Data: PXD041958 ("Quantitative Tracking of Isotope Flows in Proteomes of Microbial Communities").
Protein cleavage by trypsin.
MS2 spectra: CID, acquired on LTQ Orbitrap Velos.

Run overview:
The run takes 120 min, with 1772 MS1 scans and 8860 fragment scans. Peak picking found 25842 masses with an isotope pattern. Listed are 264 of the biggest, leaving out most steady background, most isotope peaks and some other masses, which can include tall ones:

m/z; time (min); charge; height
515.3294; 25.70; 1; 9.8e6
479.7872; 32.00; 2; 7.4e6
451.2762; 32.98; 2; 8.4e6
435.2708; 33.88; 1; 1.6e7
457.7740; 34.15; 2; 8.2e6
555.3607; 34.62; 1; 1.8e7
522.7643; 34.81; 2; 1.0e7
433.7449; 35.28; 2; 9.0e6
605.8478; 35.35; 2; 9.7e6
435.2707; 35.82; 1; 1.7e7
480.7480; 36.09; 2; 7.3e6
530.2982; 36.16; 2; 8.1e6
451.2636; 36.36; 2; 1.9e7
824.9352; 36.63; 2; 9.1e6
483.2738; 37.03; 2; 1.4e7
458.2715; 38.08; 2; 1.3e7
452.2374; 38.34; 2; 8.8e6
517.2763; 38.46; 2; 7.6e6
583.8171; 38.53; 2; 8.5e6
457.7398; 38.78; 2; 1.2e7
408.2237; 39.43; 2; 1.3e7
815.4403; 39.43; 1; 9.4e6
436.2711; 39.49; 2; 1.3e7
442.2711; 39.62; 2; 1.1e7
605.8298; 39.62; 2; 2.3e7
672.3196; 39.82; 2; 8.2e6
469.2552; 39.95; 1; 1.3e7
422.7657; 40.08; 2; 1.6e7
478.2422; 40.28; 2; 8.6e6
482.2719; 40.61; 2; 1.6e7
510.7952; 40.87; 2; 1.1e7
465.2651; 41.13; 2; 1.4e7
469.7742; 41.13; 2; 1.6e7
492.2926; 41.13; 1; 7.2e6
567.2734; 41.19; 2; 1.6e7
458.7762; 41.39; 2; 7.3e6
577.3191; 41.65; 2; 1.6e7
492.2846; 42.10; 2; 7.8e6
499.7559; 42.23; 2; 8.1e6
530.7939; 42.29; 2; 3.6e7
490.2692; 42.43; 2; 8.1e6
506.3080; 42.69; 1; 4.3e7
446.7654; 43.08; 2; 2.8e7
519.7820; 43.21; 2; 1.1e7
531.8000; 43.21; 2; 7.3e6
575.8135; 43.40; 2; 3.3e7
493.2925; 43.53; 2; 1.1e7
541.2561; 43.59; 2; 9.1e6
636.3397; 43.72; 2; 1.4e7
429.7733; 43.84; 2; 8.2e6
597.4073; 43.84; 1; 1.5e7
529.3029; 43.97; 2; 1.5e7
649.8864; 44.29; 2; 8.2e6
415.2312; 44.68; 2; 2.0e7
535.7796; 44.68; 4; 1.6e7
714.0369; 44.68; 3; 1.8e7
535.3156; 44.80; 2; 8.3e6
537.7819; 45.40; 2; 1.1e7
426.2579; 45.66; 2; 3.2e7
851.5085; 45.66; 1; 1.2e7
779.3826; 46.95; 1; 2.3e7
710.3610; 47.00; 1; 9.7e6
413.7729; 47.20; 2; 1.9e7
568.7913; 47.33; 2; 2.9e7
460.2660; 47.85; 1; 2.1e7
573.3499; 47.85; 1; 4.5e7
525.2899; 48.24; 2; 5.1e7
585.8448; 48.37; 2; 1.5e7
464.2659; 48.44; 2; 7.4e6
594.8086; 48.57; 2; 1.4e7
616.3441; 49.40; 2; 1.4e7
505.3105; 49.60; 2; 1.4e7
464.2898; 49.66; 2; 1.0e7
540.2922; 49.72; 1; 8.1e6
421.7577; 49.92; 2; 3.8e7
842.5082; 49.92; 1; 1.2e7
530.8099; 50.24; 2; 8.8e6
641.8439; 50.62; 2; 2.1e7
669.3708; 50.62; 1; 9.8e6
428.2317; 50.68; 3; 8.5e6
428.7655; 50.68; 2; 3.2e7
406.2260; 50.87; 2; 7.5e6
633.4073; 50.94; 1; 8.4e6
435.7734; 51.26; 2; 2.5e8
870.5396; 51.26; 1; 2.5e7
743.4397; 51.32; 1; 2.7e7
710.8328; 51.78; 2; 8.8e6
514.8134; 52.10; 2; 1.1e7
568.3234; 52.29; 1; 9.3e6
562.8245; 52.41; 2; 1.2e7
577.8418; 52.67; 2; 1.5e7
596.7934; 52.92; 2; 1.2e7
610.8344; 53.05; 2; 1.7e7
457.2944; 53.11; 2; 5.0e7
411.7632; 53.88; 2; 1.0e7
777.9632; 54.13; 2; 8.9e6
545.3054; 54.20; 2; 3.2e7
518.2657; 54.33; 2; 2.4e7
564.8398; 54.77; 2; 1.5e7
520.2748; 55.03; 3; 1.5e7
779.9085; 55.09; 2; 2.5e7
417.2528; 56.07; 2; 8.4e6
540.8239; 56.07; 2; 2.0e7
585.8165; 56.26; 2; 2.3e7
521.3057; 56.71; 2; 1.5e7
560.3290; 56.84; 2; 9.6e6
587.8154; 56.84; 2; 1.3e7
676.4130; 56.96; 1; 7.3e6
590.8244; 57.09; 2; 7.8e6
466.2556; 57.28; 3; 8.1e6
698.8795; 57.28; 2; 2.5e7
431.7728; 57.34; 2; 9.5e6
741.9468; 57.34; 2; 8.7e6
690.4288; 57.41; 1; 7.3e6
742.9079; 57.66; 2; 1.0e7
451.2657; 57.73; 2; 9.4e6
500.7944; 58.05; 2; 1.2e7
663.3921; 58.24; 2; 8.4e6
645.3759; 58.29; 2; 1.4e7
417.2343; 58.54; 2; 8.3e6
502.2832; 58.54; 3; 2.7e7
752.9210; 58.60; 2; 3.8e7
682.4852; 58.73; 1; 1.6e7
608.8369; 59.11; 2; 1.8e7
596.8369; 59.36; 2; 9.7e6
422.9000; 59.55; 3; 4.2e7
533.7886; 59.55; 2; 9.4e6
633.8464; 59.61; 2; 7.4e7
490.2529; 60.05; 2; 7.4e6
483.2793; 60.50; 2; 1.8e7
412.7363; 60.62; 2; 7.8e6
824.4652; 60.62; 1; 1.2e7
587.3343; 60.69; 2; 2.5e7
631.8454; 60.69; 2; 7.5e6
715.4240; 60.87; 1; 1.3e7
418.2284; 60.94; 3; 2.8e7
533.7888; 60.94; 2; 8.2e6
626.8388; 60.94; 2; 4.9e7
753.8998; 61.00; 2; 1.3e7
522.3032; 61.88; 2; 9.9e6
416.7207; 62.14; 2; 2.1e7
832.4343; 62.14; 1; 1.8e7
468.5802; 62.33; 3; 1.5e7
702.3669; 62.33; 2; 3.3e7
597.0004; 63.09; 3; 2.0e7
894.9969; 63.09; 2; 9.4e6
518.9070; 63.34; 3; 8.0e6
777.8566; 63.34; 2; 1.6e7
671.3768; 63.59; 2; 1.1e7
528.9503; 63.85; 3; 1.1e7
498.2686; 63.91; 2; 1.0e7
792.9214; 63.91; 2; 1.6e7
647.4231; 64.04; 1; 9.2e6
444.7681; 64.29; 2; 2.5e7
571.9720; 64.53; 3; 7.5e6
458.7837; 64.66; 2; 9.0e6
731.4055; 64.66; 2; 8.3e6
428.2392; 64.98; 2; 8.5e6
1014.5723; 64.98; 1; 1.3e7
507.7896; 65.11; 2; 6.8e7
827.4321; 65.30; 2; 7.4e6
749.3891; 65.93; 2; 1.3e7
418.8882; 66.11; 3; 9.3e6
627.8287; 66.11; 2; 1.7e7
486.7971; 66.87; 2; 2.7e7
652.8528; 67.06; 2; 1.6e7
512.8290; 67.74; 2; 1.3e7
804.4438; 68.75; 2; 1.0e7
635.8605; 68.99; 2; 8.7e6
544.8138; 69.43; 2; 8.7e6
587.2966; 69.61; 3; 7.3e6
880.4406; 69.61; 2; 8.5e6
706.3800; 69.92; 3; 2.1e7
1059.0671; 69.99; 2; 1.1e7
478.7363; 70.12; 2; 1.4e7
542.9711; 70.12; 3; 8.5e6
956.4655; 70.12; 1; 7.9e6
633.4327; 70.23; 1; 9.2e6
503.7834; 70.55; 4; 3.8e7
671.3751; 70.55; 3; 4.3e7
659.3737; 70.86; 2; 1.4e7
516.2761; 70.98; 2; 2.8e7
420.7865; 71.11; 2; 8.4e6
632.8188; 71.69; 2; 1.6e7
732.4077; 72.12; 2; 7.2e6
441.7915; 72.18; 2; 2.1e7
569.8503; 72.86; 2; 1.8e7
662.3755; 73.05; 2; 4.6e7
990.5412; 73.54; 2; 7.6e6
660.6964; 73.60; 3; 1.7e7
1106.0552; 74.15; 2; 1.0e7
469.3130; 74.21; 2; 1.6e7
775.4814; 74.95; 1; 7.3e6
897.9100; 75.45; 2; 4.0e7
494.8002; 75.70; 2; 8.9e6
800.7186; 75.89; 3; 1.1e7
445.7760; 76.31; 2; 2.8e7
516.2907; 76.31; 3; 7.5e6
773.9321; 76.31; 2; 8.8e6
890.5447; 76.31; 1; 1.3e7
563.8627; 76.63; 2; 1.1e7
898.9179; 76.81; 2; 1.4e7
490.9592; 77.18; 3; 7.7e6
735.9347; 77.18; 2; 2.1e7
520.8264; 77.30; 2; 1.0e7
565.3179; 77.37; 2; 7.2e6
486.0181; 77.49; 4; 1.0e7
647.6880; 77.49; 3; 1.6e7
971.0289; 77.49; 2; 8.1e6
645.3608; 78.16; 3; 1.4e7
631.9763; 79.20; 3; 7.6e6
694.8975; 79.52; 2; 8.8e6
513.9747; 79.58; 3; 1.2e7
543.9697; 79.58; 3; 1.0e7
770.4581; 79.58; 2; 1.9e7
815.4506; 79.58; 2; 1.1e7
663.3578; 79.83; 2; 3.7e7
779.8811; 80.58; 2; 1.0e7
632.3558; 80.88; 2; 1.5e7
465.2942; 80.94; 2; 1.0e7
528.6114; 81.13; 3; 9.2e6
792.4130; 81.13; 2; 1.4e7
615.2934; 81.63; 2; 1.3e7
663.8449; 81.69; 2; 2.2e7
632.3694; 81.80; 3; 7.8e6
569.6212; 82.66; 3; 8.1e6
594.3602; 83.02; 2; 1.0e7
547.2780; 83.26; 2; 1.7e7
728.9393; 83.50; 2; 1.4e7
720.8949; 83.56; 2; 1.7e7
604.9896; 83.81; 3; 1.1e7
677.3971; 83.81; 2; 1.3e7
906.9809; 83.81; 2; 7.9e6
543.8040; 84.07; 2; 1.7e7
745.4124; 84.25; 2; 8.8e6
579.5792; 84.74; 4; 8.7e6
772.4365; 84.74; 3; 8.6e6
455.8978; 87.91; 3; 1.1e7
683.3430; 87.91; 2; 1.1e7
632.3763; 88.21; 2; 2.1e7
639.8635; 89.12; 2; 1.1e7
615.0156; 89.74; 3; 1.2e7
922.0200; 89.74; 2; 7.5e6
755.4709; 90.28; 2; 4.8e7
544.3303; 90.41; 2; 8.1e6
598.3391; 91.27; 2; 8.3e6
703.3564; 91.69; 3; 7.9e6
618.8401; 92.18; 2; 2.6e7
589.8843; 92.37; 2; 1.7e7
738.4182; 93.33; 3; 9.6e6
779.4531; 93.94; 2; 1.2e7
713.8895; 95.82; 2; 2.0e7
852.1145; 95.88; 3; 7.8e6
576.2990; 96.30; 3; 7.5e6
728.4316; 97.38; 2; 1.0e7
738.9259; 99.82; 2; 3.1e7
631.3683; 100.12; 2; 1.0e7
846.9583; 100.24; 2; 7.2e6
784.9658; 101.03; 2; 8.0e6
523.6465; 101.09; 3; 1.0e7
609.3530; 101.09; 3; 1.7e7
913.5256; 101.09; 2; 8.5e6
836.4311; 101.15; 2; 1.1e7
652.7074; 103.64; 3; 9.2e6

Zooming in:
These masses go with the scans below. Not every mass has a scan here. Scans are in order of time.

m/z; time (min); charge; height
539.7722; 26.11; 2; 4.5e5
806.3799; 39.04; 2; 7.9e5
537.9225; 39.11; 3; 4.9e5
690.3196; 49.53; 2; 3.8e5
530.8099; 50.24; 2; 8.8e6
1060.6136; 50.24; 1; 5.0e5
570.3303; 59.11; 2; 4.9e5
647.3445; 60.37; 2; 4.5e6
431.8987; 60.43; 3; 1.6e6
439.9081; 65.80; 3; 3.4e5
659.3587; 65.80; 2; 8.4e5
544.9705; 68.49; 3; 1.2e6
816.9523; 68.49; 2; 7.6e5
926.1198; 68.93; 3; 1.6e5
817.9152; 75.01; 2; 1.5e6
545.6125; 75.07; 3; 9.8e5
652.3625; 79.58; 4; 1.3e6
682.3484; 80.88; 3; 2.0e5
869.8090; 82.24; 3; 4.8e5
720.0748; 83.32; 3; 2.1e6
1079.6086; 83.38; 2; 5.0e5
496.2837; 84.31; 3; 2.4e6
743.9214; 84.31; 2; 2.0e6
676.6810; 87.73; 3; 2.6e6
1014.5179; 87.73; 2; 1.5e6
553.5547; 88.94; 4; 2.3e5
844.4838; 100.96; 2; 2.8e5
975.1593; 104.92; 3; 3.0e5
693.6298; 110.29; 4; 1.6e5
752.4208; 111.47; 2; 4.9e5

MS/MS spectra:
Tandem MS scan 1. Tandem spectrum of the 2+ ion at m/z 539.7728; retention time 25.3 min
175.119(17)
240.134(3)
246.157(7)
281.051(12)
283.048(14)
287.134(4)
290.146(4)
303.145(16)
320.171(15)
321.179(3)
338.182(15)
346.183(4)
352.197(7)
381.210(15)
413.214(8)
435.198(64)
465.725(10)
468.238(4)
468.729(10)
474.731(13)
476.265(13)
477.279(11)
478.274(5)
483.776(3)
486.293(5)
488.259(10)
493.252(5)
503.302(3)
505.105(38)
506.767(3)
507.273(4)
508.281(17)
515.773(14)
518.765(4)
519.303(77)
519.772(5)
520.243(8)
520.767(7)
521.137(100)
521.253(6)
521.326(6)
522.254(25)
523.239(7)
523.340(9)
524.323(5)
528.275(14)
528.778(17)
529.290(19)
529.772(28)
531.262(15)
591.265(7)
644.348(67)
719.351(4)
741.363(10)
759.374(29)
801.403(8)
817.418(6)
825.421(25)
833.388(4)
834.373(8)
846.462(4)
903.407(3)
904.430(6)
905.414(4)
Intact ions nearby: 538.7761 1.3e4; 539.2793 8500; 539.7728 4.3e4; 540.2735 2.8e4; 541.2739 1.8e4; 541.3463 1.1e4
Sequence: YRDGVGANAR
Estimated confidence: secure
Also possible: none found
Explained peaks:
y1 175.119
y2 246.157
y5 488.259
y7 644.348
y8 759.374
b2 320.171
b3 435.198
b7 719.351
b8 833.388
b9 904.430
y8-H2O 741.363
b2-NH3 303.145
parent-NH3^2+ 531.262

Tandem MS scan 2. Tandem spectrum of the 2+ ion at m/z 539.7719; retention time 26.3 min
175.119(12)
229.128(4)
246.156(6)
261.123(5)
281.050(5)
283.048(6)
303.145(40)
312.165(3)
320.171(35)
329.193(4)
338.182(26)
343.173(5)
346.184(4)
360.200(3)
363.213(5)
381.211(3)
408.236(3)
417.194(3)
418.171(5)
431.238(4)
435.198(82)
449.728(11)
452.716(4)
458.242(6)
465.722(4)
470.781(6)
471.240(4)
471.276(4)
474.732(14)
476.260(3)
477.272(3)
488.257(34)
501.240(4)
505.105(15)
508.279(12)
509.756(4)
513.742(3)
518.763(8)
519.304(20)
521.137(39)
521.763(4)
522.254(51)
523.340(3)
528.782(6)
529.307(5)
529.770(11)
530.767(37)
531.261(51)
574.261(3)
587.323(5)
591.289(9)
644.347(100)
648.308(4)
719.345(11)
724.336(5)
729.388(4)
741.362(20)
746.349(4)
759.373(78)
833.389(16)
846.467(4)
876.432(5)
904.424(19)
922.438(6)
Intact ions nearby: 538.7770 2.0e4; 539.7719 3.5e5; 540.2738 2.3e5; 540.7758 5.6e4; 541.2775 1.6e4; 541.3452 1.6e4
Same precursor as scan 1. The peaks in common include scan 1's b7, b8, b9, y1, y2, y5, y7 and y8.
Sequence: YRDGVGANAR
Estimated confidence: secure
Also possible: none found
Explained peaks:
y1 175.119
y2 246.156
y3 360.200
y4 431.238
y5 488.257
y6 587.323
y7 644.347
y8 759.373
y9^2+ 458.242
b2 320.171
b3 435.198
b5 591.289
b6 648.308
b7 719.345
b8 833.389
b8^2+ 417.194
b9 904.424
b9^2+ 452.716
y2-NH3 229.128
y3-NH3 343.173
y8-H2O 741.362
y9-NH3^2+ 449.728
b2-NH3 303.145
b3-NH3 418.171
b5-NH3 574.261
a9 876.432
parent-H2O^2+ 530.767
parent-NH3^2+ 531.261

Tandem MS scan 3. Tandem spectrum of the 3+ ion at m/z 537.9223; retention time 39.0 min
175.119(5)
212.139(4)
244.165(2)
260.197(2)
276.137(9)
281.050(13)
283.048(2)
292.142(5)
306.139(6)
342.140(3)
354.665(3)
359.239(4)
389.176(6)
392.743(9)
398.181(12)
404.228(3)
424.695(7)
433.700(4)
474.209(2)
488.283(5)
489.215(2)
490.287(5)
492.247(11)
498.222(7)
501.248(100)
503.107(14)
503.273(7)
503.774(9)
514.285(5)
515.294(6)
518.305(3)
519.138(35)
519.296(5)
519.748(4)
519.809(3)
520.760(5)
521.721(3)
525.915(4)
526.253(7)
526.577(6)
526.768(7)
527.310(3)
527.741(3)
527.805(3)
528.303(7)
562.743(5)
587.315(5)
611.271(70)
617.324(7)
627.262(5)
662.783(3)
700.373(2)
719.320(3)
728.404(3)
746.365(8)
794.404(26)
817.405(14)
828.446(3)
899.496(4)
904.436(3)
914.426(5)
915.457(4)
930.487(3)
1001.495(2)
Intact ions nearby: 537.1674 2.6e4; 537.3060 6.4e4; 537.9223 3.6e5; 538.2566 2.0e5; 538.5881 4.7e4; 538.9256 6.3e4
Sequence: MRGEHPSAEEEALR
Estimated confidence: secure
Also possible: none found
Explained peaks:
y1 175.119
y3 359.239
y4 488.283
y5 617.324
y6 746.365
y7 817.405
y8 904.436
y9 1001.495
y9^2+ 501.248
b4 474.209
b5 611.271
b5^2+ 306.139
b6^2+ 354.665
b7^2+ 398.181
b8^2+ 433.700
b9^2+ 498.222
b10^2+ 562.743
b11^2+ 627.262
b12^2+ 662.783
b13^2+ 719.320
y9-H2O^2+ 492.247
b7-H2O^2+ 389.176
b8-H2O^2+ 424.695
b9-H2O^2+ 489.215

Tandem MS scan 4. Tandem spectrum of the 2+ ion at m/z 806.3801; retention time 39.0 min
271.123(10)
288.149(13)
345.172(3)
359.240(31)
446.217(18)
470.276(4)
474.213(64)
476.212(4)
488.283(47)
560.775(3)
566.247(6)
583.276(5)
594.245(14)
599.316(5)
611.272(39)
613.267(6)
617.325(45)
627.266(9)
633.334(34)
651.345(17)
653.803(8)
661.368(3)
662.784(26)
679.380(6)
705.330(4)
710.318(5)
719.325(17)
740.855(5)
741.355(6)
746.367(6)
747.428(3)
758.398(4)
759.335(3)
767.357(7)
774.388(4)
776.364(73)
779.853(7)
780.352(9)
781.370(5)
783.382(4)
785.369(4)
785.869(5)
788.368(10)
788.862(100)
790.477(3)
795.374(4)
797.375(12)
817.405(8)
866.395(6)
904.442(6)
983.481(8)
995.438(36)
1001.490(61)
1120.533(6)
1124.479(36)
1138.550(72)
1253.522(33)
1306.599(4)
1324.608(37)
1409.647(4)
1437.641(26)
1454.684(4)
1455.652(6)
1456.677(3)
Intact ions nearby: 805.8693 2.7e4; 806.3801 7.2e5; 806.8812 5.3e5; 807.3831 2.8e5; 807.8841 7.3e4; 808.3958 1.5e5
The same neutral mass as scan 3, at another charge and at about the same time. Shared peaks include scan 3's b13^2+, y3, y4, y5, y6, y7, y8 and y9.
Sequence: MRGEHPSAEEEALR
Estimated confidence: secure
Also possible: none found
Explained peaks:
y3 359.240
y4 488.283
y5 617.325
y6 746.367
y7 817.405
y8 904.442
y9 1001.490
y10 1138.550
y12 1324.608
y13^2+ 740.855
b2 288.149
b3 345.172
b4 474.213
b5 611.272
b8 866.395
b9 995.438
b10 1124.479
b11 1253.522
b11^2+ 627.266
b12^2+ 662.784
b13 1437.641
b13^2+ 719.325
y4-H2O 470.276
y5-H2O 599.316
y9-H2O 983.481
y10-H2O 1120.533
y10-H2O^2+ 560.775
y12-H2O 1306.599
y12-H2O^2+ 653.803
b2-NH3 271.123
b5-NH3 594.245
b13-H2O^2+ 710.318
a4 446.217
a5 583.276
a13 1409.647
parent-H2O^2+ 797.375
y13^2+ 13C 741.355

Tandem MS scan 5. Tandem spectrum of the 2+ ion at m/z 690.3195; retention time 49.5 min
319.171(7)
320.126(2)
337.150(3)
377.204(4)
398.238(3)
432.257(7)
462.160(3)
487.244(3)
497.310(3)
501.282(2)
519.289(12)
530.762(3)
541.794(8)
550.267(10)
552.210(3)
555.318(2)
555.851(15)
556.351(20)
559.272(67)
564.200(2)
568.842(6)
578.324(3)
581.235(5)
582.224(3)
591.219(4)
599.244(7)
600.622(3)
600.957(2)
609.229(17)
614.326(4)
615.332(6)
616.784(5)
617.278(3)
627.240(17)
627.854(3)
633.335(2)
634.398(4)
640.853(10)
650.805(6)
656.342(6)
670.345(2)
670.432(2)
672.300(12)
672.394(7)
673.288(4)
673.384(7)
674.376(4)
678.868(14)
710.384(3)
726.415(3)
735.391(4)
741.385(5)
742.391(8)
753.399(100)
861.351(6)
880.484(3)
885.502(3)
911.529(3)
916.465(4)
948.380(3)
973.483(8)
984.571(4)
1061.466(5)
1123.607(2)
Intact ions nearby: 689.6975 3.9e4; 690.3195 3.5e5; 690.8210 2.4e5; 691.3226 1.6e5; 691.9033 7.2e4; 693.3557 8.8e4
Sequence: FDGSGYPHSLSGR
Estimated confidence: secure
Also possible: none found
Explained peaks:
y3 319.171
y4 432.257
y5 519.289
y6 656.342
y7 753.399
y7^2+ 377.204
y8 916.465
y9 973.483
y9^2+ 487.244
y10^2+ 530.762
y11^2+ 559.272
y12^2+ 616.784
b3 320.126
b6 627.240
b8 861.351
b9 948.380
b10 1061.466
y5-H2O 501.282
y7-H2O 735.391
y11-H2O^2+ 550.267
b6-H2O 609.229
a6 599.244

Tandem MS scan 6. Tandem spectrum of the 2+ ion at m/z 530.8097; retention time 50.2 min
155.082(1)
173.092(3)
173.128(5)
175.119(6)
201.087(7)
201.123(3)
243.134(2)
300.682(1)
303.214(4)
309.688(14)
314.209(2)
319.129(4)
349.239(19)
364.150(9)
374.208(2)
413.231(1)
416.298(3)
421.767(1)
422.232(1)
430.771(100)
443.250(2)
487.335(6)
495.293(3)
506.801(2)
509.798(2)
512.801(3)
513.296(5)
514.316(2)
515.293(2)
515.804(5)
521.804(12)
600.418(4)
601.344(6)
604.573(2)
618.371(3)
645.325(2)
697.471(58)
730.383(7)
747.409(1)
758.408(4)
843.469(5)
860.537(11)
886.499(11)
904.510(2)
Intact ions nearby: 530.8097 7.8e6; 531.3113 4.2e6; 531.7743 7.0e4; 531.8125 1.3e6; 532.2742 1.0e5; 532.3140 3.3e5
Sequence: AEYPLAIKR
Estimated confidence: secure
Also possible: none found
Explained peaks:
y1 175.119
y2 303.214
y3 416.298
y4 487.335
y5 600.418
y6 697.471
y6^2+ 349.239
y7 860.537
y7^2+ 430.771
y8^2+ 495.293
b2 201.087
b3 364.150
b6 645.325
b7 758.408
b8 886.499
a2 173.092
parent-H2O^2+ 521.804
int YPL 374.208

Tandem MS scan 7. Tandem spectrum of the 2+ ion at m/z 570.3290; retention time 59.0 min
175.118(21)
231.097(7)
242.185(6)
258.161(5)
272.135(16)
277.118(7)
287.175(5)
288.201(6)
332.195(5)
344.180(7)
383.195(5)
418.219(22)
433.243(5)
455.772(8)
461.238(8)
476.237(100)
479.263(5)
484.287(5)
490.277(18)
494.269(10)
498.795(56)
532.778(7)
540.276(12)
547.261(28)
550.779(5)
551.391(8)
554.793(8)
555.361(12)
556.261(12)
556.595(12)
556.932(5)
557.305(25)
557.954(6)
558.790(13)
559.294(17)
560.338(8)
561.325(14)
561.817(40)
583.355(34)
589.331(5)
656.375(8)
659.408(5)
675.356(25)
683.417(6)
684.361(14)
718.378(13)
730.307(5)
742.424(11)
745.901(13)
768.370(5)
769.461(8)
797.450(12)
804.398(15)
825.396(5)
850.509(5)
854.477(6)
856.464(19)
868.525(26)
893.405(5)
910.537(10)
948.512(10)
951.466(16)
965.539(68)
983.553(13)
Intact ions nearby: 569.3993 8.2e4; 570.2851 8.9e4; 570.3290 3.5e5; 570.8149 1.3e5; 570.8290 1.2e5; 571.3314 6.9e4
Sequence: RDVLVPGLN(+0.98)R
Estimated confidence: secure
Also possible: none found
Explained peaks:
y1 175.118
y5 557.305
y6 656.375
y7 769.461
y8 868.525
y9 983.553
b2 272.135
b4 484.287
b5 583.355
b8 850.509
b9 965.539
y5-NH3 540.276
b6-NH3^2+ 332.195
b9-NH3 948.512
a5 555.361
parent-H2O^2+ 561.325
parent-NH3^2+ 561.817
int PGLN(+0.98) 383.195

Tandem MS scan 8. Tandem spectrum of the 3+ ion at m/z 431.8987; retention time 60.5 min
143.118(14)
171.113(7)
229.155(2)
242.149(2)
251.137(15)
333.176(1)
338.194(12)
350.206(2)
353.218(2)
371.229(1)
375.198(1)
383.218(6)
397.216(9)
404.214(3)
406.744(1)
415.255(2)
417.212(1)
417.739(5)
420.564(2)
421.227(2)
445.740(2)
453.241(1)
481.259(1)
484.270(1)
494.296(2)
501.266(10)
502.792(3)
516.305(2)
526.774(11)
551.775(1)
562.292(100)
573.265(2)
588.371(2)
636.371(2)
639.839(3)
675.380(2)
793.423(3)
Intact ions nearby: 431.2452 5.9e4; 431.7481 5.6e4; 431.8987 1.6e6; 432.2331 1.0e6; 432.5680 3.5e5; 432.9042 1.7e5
Sequence: GLAFKEFPAGEK
Estimated confidence: secure
Also possible: none found
Explained peaks:
y3 333.176
y4 404.214
y5 501.266
y5^2+ 251.137
y8^2+ 453.241
y9^2+ 526.774
y10^2+ 562.292
y10^3+ 375.198
b2 171.113
b3 242.149
b7 793.423
b7^2+ 397.216
b8^2+ 445.740
b9^2+ 481.259
a2 143.118

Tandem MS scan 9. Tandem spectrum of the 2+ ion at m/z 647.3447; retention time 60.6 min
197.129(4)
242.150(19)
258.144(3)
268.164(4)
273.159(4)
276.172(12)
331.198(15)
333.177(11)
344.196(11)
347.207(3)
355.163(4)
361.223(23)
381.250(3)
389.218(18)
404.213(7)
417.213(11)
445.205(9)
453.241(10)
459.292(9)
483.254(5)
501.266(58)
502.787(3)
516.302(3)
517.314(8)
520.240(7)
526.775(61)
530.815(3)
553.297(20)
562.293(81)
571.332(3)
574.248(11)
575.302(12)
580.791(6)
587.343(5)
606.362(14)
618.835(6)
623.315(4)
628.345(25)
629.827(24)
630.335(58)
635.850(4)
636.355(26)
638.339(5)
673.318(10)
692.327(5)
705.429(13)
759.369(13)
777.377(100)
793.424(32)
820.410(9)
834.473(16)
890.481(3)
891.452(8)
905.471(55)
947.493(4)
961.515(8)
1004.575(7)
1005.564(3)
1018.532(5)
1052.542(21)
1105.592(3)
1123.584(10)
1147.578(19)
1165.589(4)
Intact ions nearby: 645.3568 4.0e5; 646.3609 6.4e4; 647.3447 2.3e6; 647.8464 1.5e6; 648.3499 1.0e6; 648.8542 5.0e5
Same neutral mass as scan 8, in a different charge state and at about the same time. Recurring here: that scan's b3, b7, y3, y4, y5, y8^2+, y9^2+ and y10^2+.
Sequence: GLAFKEFPAGEK
Estimated confidence: secure
Also possible: none found
Explained peaks:
y3 333.177
y4 404.213
y5 501.266
y7 777.377
y8 905.471
y8^2+ 453.241
y9 1052.542
y9^2+ 526.775
y10 1123.584
y10^2+ 562.293
y11^2+ 618.835
b3 242.150
b4 389.218
b5 517.314
b7 793.424
b8 890.481
b9 961.515
b10 1018.532
b11 1147.578
y2-H2O 258.144
y5-H2O 483.254
y7-H2O 759.369
b6-H2O 628.345
a4 361.223
parent-H2O^2+ 638.339
int FK 276.172
int AFK 347.207
int PAGE 355.163
int EFPA 445.205

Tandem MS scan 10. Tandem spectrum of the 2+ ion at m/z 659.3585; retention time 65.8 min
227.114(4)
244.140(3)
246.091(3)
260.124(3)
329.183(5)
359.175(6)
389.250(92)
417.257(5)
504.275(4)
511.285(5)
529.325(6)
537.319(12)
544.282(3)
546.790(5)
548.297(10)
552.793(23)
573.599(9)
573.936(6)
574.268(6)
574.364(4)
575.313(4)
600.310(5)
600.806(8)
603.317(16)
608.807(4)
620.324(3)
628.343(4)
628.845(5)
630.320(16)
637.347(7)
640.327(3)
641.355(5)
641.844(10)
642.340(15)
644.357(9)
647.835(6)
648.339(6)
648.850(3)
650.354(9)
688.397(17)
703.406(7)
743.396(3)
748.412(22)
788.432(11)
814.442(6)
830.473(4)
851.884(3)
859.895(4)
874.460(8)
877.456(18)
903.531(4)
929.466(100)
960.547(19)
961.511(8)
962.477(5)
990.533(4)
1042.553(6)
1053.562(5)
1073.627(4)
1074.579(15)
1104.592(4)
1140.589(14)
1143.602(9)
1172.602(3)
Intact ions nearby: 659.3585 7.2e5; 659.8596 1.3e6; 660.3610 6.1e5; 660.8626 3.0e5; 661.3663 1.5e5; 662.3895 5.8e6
Sequence: SRLSGELADLTR
Estimated confidence: secure
Also possible: none found
Explained peaks:
y3 389.250
y4 504.275
y5 575.313
y6 688.397
y8 874.460
y10 1074.579
b2 244.140
b6 630.320
b7 743.396
b8 814.442
b9 929.466
b10 1042.553
b11 1143.602
b2-NH3 227.114
parent-H2O^2+ 650.354

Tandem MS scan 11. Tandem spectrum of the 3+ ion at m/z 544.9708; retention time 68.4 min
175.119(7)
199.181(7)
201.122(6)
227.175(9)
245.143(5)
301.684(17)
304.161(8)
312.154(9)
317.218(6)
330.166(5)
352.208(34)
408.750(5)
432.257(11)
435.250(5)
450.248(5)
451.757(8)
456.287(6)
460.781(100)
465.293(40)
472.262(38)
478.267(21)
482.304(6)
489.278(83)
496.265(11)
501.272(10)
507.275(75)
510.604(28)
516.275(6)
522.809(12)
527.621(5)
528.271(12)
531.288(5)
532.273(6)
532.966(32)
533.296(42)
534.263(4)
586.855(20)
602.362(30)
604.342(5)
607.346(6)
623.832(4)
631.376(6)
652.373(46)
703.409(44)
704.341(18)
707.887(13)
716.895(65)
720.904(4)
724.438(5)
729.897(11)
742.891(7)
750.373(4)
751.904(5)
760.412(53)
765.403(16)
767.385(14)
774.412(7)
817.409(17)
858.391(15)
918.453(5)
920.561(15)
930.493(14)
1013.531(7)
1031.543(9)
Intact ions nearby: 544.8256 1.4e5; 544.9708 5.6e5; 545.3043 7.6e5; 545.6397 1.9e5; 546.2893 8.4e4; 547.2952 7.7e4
Sequence: LSEMKDLITLGKER
Estimated confidence: secure
Also possible: none found
Explained peaks:
y1 175.119
y2 304.161
y3 432.257
y4 489.278
y4^2+ 245.143
y5 602.362
y5^2+ 301.684
y6 703.409
y6^2+ 352.208
y7^2+ 408.750
y8^2+ 465.293
y9^2+ 522.809
y10^2+ 586.855
y11^2+ 652.373
y11^3+ 435.250
y12^2+ 716.895
y12^3+ 478.267
y13^2+ 760.412
b2 201.122
b3 330.166
b7 817.409
b8 930.493
b9 1031.543
b9^2+ 516.275
b13^2+ 729.897
y8-H2O^2+ 456.287
y12-H2O^2+ 707.887
y13-NH3^2+ 751.904
b3-H2O 312.154
b9-H2O 1013.531
b9-H2O^2+ 507.275
int LI-CO 199.181
int LI 227.175

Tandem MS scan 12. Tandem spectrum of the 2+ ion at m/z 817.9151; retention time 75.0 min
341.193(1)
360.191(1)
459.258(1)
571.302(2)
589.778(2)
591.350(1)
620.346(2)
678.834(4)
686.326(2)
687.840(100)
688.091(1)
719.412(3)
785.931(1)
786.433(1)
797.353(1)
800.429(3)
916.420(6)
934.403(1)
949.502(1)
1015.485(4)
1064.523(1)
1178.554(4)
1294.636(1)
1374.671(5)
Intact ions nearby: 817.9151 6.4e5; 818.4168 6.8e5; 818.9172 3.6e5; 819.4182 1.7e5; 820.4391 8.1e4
Sequence: FIPVYVTEN(+0.98)MVGHK
Estimated confidence: secure
Also possible: none found
Explained peaks:
y3 341.193
y5 571.302
y6 686.326
y8 916.420
y9 1015.485
y10 1178.554
y10^2+ 589.778
y12 1374.671
y12^2+ 687.840
b5 620.346
b6 719.412
b8 949.502
b9 1064.523
b11 1294.636
y7-H2O 797.353
y12-H2O^2+ 678.834
int PVY 360.191
int PVYV 459.258

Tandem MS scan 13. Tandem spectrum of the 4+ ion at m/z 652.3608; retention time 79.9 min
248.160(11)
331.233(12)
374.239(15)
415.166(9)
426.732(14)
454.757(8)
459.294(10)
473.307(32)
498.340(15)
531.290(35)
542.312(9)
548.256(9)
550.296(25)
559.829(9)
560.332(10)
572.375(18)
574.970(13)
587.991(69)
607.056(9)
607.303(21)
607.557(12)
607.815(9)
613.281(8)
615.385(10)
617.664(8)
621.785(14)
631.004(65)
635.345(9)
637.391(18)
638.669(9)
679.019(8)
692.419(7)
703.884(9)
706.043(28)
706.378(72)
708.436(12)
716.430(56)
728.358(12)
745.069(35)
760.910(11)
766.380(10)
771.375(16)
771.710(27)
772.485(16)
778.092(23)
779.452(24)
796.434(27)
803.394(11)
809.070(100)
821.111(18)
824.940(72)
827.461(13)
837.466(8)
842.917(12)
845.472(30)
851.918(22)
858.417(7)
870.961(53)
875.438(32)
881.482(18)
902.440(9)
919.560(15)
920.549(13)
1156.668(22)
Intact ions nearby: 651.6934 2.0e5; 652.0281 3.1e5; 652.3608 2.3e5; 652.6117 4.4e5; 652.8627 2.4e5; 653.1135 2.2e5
Sequence: RALEEPLRQ(+0.98)IAQNAGLEGSVVVQK
Estimated confidence: uncertain
Also possible: RALEEPLRQIAQ(+0.98)NAGLEGSVVVQK (uncertain)
Explained peaks (best match):
y3 374.239
y4 473.307
y5 572.375
y7 716.430
y8 845.472
b12^2+ 703.884
b13^2+ 760.910
b14^2+ 796.434
b14^3+ 531.290
b15^2+ 824.940
b15^3+ 550.296
b16^2+ 881.482
b16^3+ 587.991
b17^3+ 631.004
b19^3+ 679.019
b21^3+ 745.069
b22^3+ 778.092
y8-H2O 827.461

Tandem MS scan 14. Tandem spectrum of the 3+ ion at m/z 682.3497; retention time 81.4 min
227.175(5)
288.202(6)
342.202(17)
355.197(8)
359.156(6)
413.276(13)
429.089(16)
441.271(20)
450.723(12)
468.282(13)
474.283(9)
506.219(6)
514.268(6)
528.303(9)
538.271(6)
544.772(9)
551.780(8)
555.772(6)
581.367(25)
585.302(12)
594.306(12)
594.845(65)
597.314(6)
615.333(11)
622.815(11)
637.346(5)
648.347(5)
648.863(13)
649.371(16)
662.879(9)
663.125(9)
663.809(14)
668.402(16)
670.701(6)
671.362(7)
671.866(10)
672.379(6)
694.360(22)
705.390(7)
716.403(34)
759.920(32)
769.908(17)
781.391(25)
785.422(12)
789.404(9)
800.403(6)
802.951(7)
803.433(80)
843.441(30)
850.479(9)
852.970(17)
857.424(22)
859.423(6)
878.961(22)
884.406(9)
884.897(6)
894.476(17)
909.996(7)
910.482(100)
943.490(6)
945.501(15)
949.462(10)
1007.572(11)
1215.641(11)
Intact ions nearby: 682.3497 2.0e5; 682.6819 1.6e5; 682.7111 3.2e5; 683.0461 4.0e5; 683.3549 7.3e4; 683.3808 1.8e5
Sequence: TGEAFERPVTVGVM(+15.99)YMLK isolated at M+1
Estimated confidence: uncertain
Also possible: TGEAFERPVTVGVMYM(+15.99)LK isolated at M+1 (uncertain)
Explained peaks (best match):
y6 800.403
y7 857.424
y12^2+ 705.390
y13^2+ 769.908
y14^2+ 843.441
y15^2+ 878.961
y16^2+ 943.490
b4 359.156
b5 506.219
b10^2+ 544.772
b11^2+ 594.306
b12^2+ 622.815
b17^2+ 949.462
b11-H2O^2+ 585.302
b16-NH3^2+ 884.406

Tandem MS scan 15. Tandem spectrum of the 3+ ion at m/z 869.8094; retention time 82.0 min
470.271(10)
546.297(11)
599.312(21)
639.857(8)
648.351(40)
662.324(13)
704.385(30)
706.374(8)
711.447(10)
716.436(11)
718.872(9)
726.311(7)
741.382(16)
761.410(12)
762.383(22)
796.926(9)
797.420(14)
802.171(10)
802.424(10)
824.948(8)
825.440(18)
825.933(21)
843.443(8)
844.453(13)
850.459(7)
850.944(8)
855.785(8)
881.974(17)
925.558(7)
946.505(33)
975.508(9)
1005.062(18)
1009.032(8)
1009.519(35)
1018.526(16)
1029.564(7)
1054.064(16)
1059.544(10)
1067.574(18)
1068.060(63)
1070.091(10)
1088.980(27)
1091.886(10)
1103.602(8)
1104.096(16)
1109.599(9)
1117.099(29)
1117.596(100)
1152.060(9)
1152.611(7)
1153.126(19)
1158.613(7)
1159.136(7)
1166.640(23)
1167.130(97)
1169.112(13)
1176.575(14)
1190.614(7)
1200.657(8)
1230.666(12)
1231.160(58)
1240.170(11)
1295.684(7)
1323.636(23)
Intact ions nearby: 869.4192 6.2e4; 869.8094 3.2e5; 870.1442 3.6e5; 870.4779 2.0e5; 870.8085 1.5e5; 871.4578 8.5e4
Sequence: RALEEPLRQ(+0.98)IAQ(+0.98)NAGLEGSVVVQK
Estimated confidence: probable
Also possible: none found
Explained peaks:
y7 716.436
y12 1200.657
y19^2+ 1005.062
b4 470.271
b5 599.312
b11^2+ 639.857
b12^2+ 704.385
b13^2+ 761.410
b14^2+ 796.926
b15^2+ 825.440
b16^2+ 881.974
b17^2+ 946.505
b19^2+ 1018.526
b20^2+ 1068.060
b21^2+ 1117.596
b22^2+ 1167.130
b23^2+ 1231.160
b19-H2O^2+ 1009.519
b20-NH3^2+ 1059.544
b22-NH3^2+ 1158.613

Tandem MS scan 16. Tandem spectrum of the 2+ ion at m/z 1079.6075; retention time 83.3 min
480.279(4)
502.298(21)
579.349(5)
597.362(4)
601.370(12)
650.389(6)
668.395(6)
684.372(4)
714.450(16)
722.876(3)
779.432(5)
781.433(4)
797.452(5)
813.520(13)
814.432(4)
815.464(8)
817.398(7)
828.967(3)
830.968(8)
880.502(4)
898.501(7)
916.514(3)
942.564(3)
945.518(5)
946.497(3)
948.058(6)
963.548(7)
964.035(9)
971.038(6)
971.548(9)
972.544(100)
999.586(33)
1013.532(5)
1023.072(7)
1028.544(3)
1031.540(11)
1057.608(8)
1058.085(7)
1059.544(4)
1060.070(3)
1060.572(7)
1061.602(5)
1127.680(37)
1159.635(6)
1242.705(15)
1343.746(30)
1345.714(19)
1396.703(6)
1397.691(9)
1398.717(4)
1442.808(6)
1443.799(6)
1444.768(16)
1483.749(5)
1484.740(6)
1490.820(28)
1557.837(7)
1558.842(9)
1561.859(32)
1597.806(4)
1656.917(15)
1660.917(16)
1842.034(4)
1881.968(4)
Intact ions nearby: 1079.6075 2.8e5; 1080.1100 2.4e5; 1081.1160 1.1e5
Sequence: ITPSVVAFTDKGEVLVGQVAK
Estimated confidence: secure
Also possible: none found
Explained peaks:
y5 502.298
y6 601.370
y7 714.450
y8 813.520
y9 942.564
y10 999.586
y11 1127.680
y12 1242.705
y13 1343.746
y14 1490.820
y15 1561.859
y15^2+ 781.433
y16 1660.917
y16^2+ 830.968
y17^2+ 880.502
y19^2+ 972.544
y20^2+ 1023.072
b6 597.362
b7 668.395
b8 815.464
b9 916.514
b10 1031.540
b11 1159.635
b13 1345.714
b14 1444.768
b15 1557.837
b15^2+ 779.432
b16 1656.917
b16^2+ 828.967
b19^2+ 971.038
y19-H2O^2+ 963.548
y19-NH3^2+ 964.035
b5-H2O 480.279
b6-H2O 579.349
b7-H2O 650.389
b8-H2O 797.452
b9-H2O 898.501
b10-H2O 1013.532
b15 13C 1558.842

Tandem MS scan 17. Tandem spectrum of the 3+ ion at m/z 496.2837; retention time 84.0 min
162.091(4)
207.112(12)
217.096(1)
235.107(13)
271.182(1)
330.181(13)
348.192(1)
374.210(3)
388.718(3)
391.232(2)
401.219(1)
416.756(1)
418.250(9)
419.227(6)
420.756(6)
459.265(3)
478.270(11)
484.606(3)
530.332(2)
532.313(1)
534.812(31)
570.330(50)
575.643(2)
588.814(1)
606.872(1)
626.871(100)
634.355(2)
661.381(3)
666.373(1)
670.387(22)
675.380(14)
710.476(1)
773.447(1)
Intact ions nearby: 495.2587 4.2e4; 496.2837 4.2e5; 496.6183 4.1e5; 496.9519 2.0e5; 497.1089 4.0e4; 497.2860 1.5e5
Sequence: FSLAIDAIDRIPR
Estimated confidence: secure
Also possible: none found
Explained peaks:
y4^2+ 271.182
y7^2+ 420.756
y8^2+ 478.270
y9^2+ 534.812
y10^2+ 570.330
y11^2+ 626.871
y11^3+ 418.250
y12^2+ 670.387
b2 235.107
b3 348.192
b4 419.227
b5 532.313
y12-H2O^2+ 661.381
b2-H2O 217.096
b3-H2O 330.181
b4-H2O 401.219
a2 207.112
a4 391.232

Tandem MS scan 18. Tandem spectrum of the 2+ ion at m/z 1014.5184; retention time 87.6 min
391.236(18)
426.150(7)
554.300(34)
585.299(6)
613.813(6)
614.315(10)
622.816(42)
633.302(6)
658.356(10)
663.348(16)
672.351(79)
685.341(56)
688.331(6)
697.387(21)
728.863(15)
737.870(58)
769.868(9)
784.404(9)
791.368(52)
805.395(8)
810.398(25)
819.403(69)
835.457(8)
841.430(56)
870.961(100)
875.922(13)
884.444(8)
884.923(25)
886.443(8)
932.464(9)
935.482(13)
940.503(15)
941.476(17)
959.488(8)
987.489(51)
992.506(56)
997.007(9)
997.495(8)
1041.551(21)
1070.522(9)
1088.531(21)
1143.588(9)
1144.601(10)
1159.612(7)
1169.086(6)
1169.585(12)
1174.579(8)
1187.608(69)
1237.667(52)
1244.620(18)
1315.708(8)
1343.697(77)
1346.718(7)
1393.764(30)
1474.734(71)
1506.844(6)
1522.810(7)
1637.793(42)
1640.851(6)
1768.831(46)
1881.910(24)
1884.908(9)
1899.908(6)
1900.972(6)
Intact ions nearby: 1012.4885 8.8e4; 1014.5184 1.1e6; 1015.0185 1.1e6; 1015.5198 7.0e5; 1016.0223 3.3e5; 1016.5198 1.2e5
Sequence: TGEAFERPVTVGVMYMLK
Estimated confidence: secure
Also possible: none found
Explained peaks:
y3 391.236
y4 554.300
y5 685.341
y6 784.404
y7 841.430
y8 940.503
y9 1041.551
y11 1237.667
y12 1393.764
y12^2+ 697.387
y13 1522.810
y15^2+ 870.961
y16^2+ 935.482
b7 791.368
b9 987.489
b10 1088.531
b11 1187.608
b12 1244.620
b12^2+ 622.816
b13 1343.697
b13^2+ 672.351
b14 1474.734
b14^2+ 737.870
b15 1637.793
b15^2+ 819.403
b16 1768.831
b16^2+ 884.923
b17 1881.910
b10-H2O 1070.522
b11-H2O 1169.585
b11-H2O^2+ 585.299
b12-H2O^2+ 613.813
b13-H2O^2+ 663.348
b14-H2O^2+ 728.863
b15-H2O^2+ 810.398
b16-H2O^2+ 875.922
b17-H2O^2+ 932.464
a9 959.488
a11 1159.612
int MYM 426.150

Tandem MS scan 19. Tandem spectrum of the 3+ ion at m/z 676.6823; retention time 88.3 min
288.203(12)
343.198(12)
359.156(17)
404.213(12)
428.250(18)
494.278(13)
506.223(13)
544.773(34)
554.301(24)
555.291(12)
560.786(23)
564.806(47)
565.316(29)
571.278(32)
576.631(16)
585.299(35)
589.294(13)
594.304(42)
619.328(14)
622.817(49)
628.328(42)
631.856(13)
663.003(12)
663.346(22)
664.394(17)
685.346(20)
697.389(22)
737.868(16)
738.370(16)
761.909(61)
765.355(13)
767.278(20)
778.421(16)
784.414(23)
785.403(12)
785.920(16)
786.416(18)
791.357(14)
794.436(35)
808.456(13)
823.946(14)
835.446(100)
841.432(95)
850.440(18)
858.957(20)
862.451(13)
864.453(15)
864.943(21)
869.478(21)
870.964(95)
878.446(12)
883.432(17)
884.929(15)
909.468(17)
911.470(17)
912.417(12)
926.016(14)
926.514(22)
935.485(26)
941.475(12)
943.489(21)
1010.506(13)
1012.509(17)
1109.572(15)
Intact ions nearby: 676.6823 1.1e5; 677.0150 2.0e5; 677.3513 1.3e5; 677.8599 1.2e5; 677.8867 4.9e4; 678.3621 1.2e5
Same neutral mass as scan 18, in a different charge state. The peaks in common include scan 18's b16^2+, y4, y5, y6, y7, y12^2+, y15^2+ and y16^2+.
Sequence: TGEAFERPVTVGVMYMLK
Estimated confidence: secure
Also possible: none found
Explained peaks:
y4 554.301
y5 685.346
y6 784.414
y7 841.432
y12^2+ 697.389
y13^2+ 761.909
y14^2+ 835.446
y15^2+ 870.964
y16^2+ 935.485
b4 359.156
b5 506.223
b10^2+ 544.773
b11^2+ 594.304
b12^2+ 622.817
b14^2+ 737.868
b16^2+ 884.929
b17^2+ 941.475
y15-NH3^2+ 862.451
b11-H2O^2+ 585.299
b13-H2O^2+ 663.346
b14^2+ 13C 738.370

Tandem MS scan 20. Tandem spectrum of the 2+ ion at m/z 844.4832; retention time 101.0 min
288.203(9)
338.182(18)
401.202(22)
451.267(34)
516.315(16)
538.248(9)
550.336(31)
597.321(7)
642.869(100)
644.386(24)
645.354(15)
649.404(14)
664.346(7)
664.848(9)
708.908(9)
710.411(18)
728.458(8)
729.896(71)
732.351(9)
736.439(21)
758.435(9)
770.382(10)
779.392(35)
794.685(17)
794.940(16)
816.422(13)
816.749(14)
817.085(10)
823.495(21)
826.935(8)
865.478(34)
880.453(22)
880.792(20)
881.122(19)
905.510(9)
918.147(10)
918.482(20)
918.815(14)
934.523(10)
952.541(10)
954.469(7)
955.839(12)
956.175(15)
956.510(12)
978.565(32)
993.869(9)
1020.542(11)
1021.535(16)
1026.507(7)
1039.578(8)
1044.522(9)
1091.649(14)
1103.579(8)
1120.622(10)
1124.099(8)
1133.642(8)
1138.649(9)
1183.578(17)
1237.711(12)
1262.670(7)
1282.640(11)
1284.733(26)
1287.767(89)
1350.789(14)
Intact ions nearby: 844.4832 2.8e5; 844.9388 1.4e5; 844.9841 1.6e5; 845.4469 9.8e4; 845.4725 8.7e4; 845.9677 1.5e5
Sequence: ASLEPVLLESVVLYR
Estimated confidence: secure
Also possible: none found
Explained peaks:
y2 338.182
y3 451.267
y4 550.336
y5 649.404
y6 736.439
y7 865.478
y8 978.565
y9 1091.649
y11 1287.767
y11^2+ 644.386
y12^2+ 708.908
b4 401.202
b6 597.321
b7 710.411
b8 823.495
b9 952.541
b10 1039.578
b11 1138.649
b12 1237.711
b13 1350.789
b9-H2O 934.523
b11-H2O 1120.622

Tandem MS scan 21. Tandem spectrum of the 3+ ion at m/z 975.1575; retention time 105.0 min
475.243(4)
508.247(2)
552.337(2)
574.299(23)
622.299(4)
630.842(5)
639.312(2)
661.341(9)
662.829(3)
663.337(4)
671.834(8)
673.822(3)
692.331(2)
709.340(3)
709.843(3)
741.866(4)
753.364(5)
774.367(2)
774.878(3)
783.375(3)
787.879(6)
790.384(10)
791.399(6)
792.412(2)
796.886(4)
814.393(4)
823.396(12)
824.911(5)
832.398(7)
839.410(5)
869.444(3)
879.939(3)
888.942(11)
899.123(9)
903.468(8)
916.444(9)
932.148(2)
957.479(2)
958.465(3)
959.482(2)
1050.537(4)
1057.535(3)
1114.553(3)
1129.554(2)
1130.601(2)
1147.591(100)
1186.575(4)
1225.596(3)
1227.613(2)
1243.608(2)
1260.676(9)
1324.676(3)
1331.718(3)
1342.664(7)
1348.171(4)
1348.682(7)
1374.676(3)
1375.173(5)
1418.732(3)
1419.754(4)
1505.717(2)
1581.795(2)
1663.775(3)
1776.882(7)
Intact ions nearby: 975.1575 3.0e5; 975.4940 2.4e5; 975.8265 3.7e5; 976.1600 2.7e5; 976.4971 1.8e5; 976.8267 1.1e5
Sequence: Q(+0.98)VPFEGRELEGVYSALPFLQ(+0.98)SVYHR
Estimated confidence: favoured
Also possible: none found
Explained peaks:
y3 475.243
y4 574.299
y5 661.341
y6 790.384
y7 903.468
y8 1050.537
y9 1147.591
y10 1260.676
y10^2+ 630.842
y11 1331.718
y12 1418.732
y13 1581.795
y13^2+ 791.399
y15^2+ 869.444
y23^2+ 1348.171
y23^3+ 899.123
y24^3+ 932.148
b9 1057.535
b10 1186.575
b11 1243.608
b11^2+ 622.299
b12 1342.664
b12^2+ 671.834
b13 1505.717
b13^2+ 753.364
b14^2+ 796.886
b15 1663.775
b15^2+ 832.398
b16 1776.882
b16^2+ 888.942
b24^2+ 1375.173
b11-H2O 1225.596
b12-H2O 1324.676
b12-H2O^2+ 662.829
b14-H2O^2+ 787.879
b15-H2O^2+ 823.396
b16-H2O^2+ 879.939
b12-H2O^2+ 13C 663.337
y23^2+ 13C 1348.682

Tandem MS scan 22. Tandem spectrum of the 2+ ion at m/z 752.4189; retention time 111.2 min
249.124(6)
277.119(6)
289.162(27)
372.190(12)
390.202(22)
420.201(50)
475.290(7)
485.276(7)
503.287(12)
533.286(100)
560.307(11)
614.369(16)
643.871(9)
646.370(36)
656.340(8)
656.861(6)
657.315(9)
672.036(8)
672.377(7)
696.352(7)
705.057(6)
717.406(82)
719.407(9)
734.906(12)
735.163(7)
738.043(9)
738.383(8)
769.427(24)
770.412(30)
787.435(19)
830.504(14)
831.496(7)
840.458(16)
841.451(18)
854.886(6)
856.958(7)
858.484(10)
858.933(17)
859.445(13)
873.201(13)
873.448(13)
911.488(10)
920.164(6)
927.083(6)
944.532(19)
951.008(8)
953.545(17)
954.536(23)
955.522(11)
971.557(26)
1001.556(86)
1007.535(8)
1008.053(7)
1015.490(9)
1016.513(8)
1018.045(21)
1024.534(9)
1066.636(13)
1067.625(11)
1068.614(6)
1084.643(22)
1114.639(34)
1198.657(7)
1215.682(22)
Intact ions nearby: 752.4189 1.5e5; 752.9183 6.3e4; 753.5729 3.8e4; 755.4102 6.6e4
Sequence: EFLLGNIAILMGGR
Estimated confidence: secure
Also possible: none found
Explained peaks:
y3 289.162
y4 420.201
y5 533.286
y6 646.370
y7 717.406
y9 944.532
y10 1001.556
y11 1114.639
y12^2+ 614.369
b2 277.119
b3 390.202
b4 503.287
b5 560.307
b7 787.435
b9 971.557
b10 1084.643
b11 1215.682
b3-H2O 372.190
b4-H2O 485.276
b6-H2O 656.340
b7-H2O 769.427
b7-NH3 770.412
b8-H2O 840.458
b8-NH3 841.451
b9-H2O 953.545
b9-NH3 954.536
b10-H2O 1066.636
b11-NH3 1198.657
a2 249.124
a4 475.290

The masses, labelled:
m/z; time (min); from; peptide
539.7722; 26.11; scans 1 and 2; YRDGVGANAR
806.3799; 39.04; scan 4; MRGEHPSAEEEALR
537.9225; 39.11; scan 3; MRGEHPSAEEEALR
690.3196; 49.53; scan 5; FDGSGYPHSLSGR
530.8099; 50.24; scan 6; AEYPLAIKR
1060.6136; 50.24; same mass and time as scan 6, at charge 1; AEYPLAIKR
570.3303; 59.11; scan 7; RDVLVPGLN(+0.98)R
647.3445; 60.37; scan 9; GLAFKEFPAGEK
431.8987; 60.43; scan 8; GLAFKEFPAGEK
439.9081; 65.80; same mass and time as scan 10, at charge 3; SRLSGELADLTR
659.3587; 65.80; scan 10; SRLSGELADLTR
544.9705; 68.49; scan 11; LSEMKDLITLGKER
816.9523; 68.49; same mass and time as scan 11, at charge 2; LSEMKDLITLGKER
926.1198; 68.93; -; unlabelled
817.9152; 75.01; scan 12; FIPVYVTEN(+0.98)MVGHK
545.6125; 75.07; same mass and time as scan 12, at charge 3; FIPVYVTEN(+0.98)MVGHK
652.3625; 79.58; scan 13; RALEEPLRQ(+0.98)IAQNAGLEGSVVVQK (only a guess)
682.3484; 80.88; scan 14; TGEAFERPVTVGVM(+15.99)YMLK isolated at M+1 (site uncertain)
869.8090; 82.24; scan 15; RALEEPLRQ(+0.98)IAQ(+0.98)NAGLEGSVVVQK
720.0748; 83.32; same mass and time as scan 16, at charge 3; ITPSVVAFTDKGEVLVGQVAK
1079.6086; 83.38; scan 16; ITPSVVAFTDKGEVLVGQVAK
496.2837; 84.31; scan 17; FSLAIDAIDRIPR
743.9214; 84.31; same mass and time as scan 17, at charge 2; FSLAIDAIDRIPR
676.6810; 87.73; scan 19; TGEAFERPVTVGVMYMLK
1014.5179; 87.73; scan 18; TGEAFERPVTVGVMYMLK
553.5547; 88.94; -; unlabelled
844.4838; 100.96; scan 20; ASLEPVLLESVVLYR
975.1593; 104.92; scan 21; Q(+0.98)VPFEGRELEGVYSALPFLQ(+0.98)SVYHR (uncertain)
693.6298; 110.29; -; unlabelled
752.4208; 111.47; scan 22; EFLLGNIAILMGGR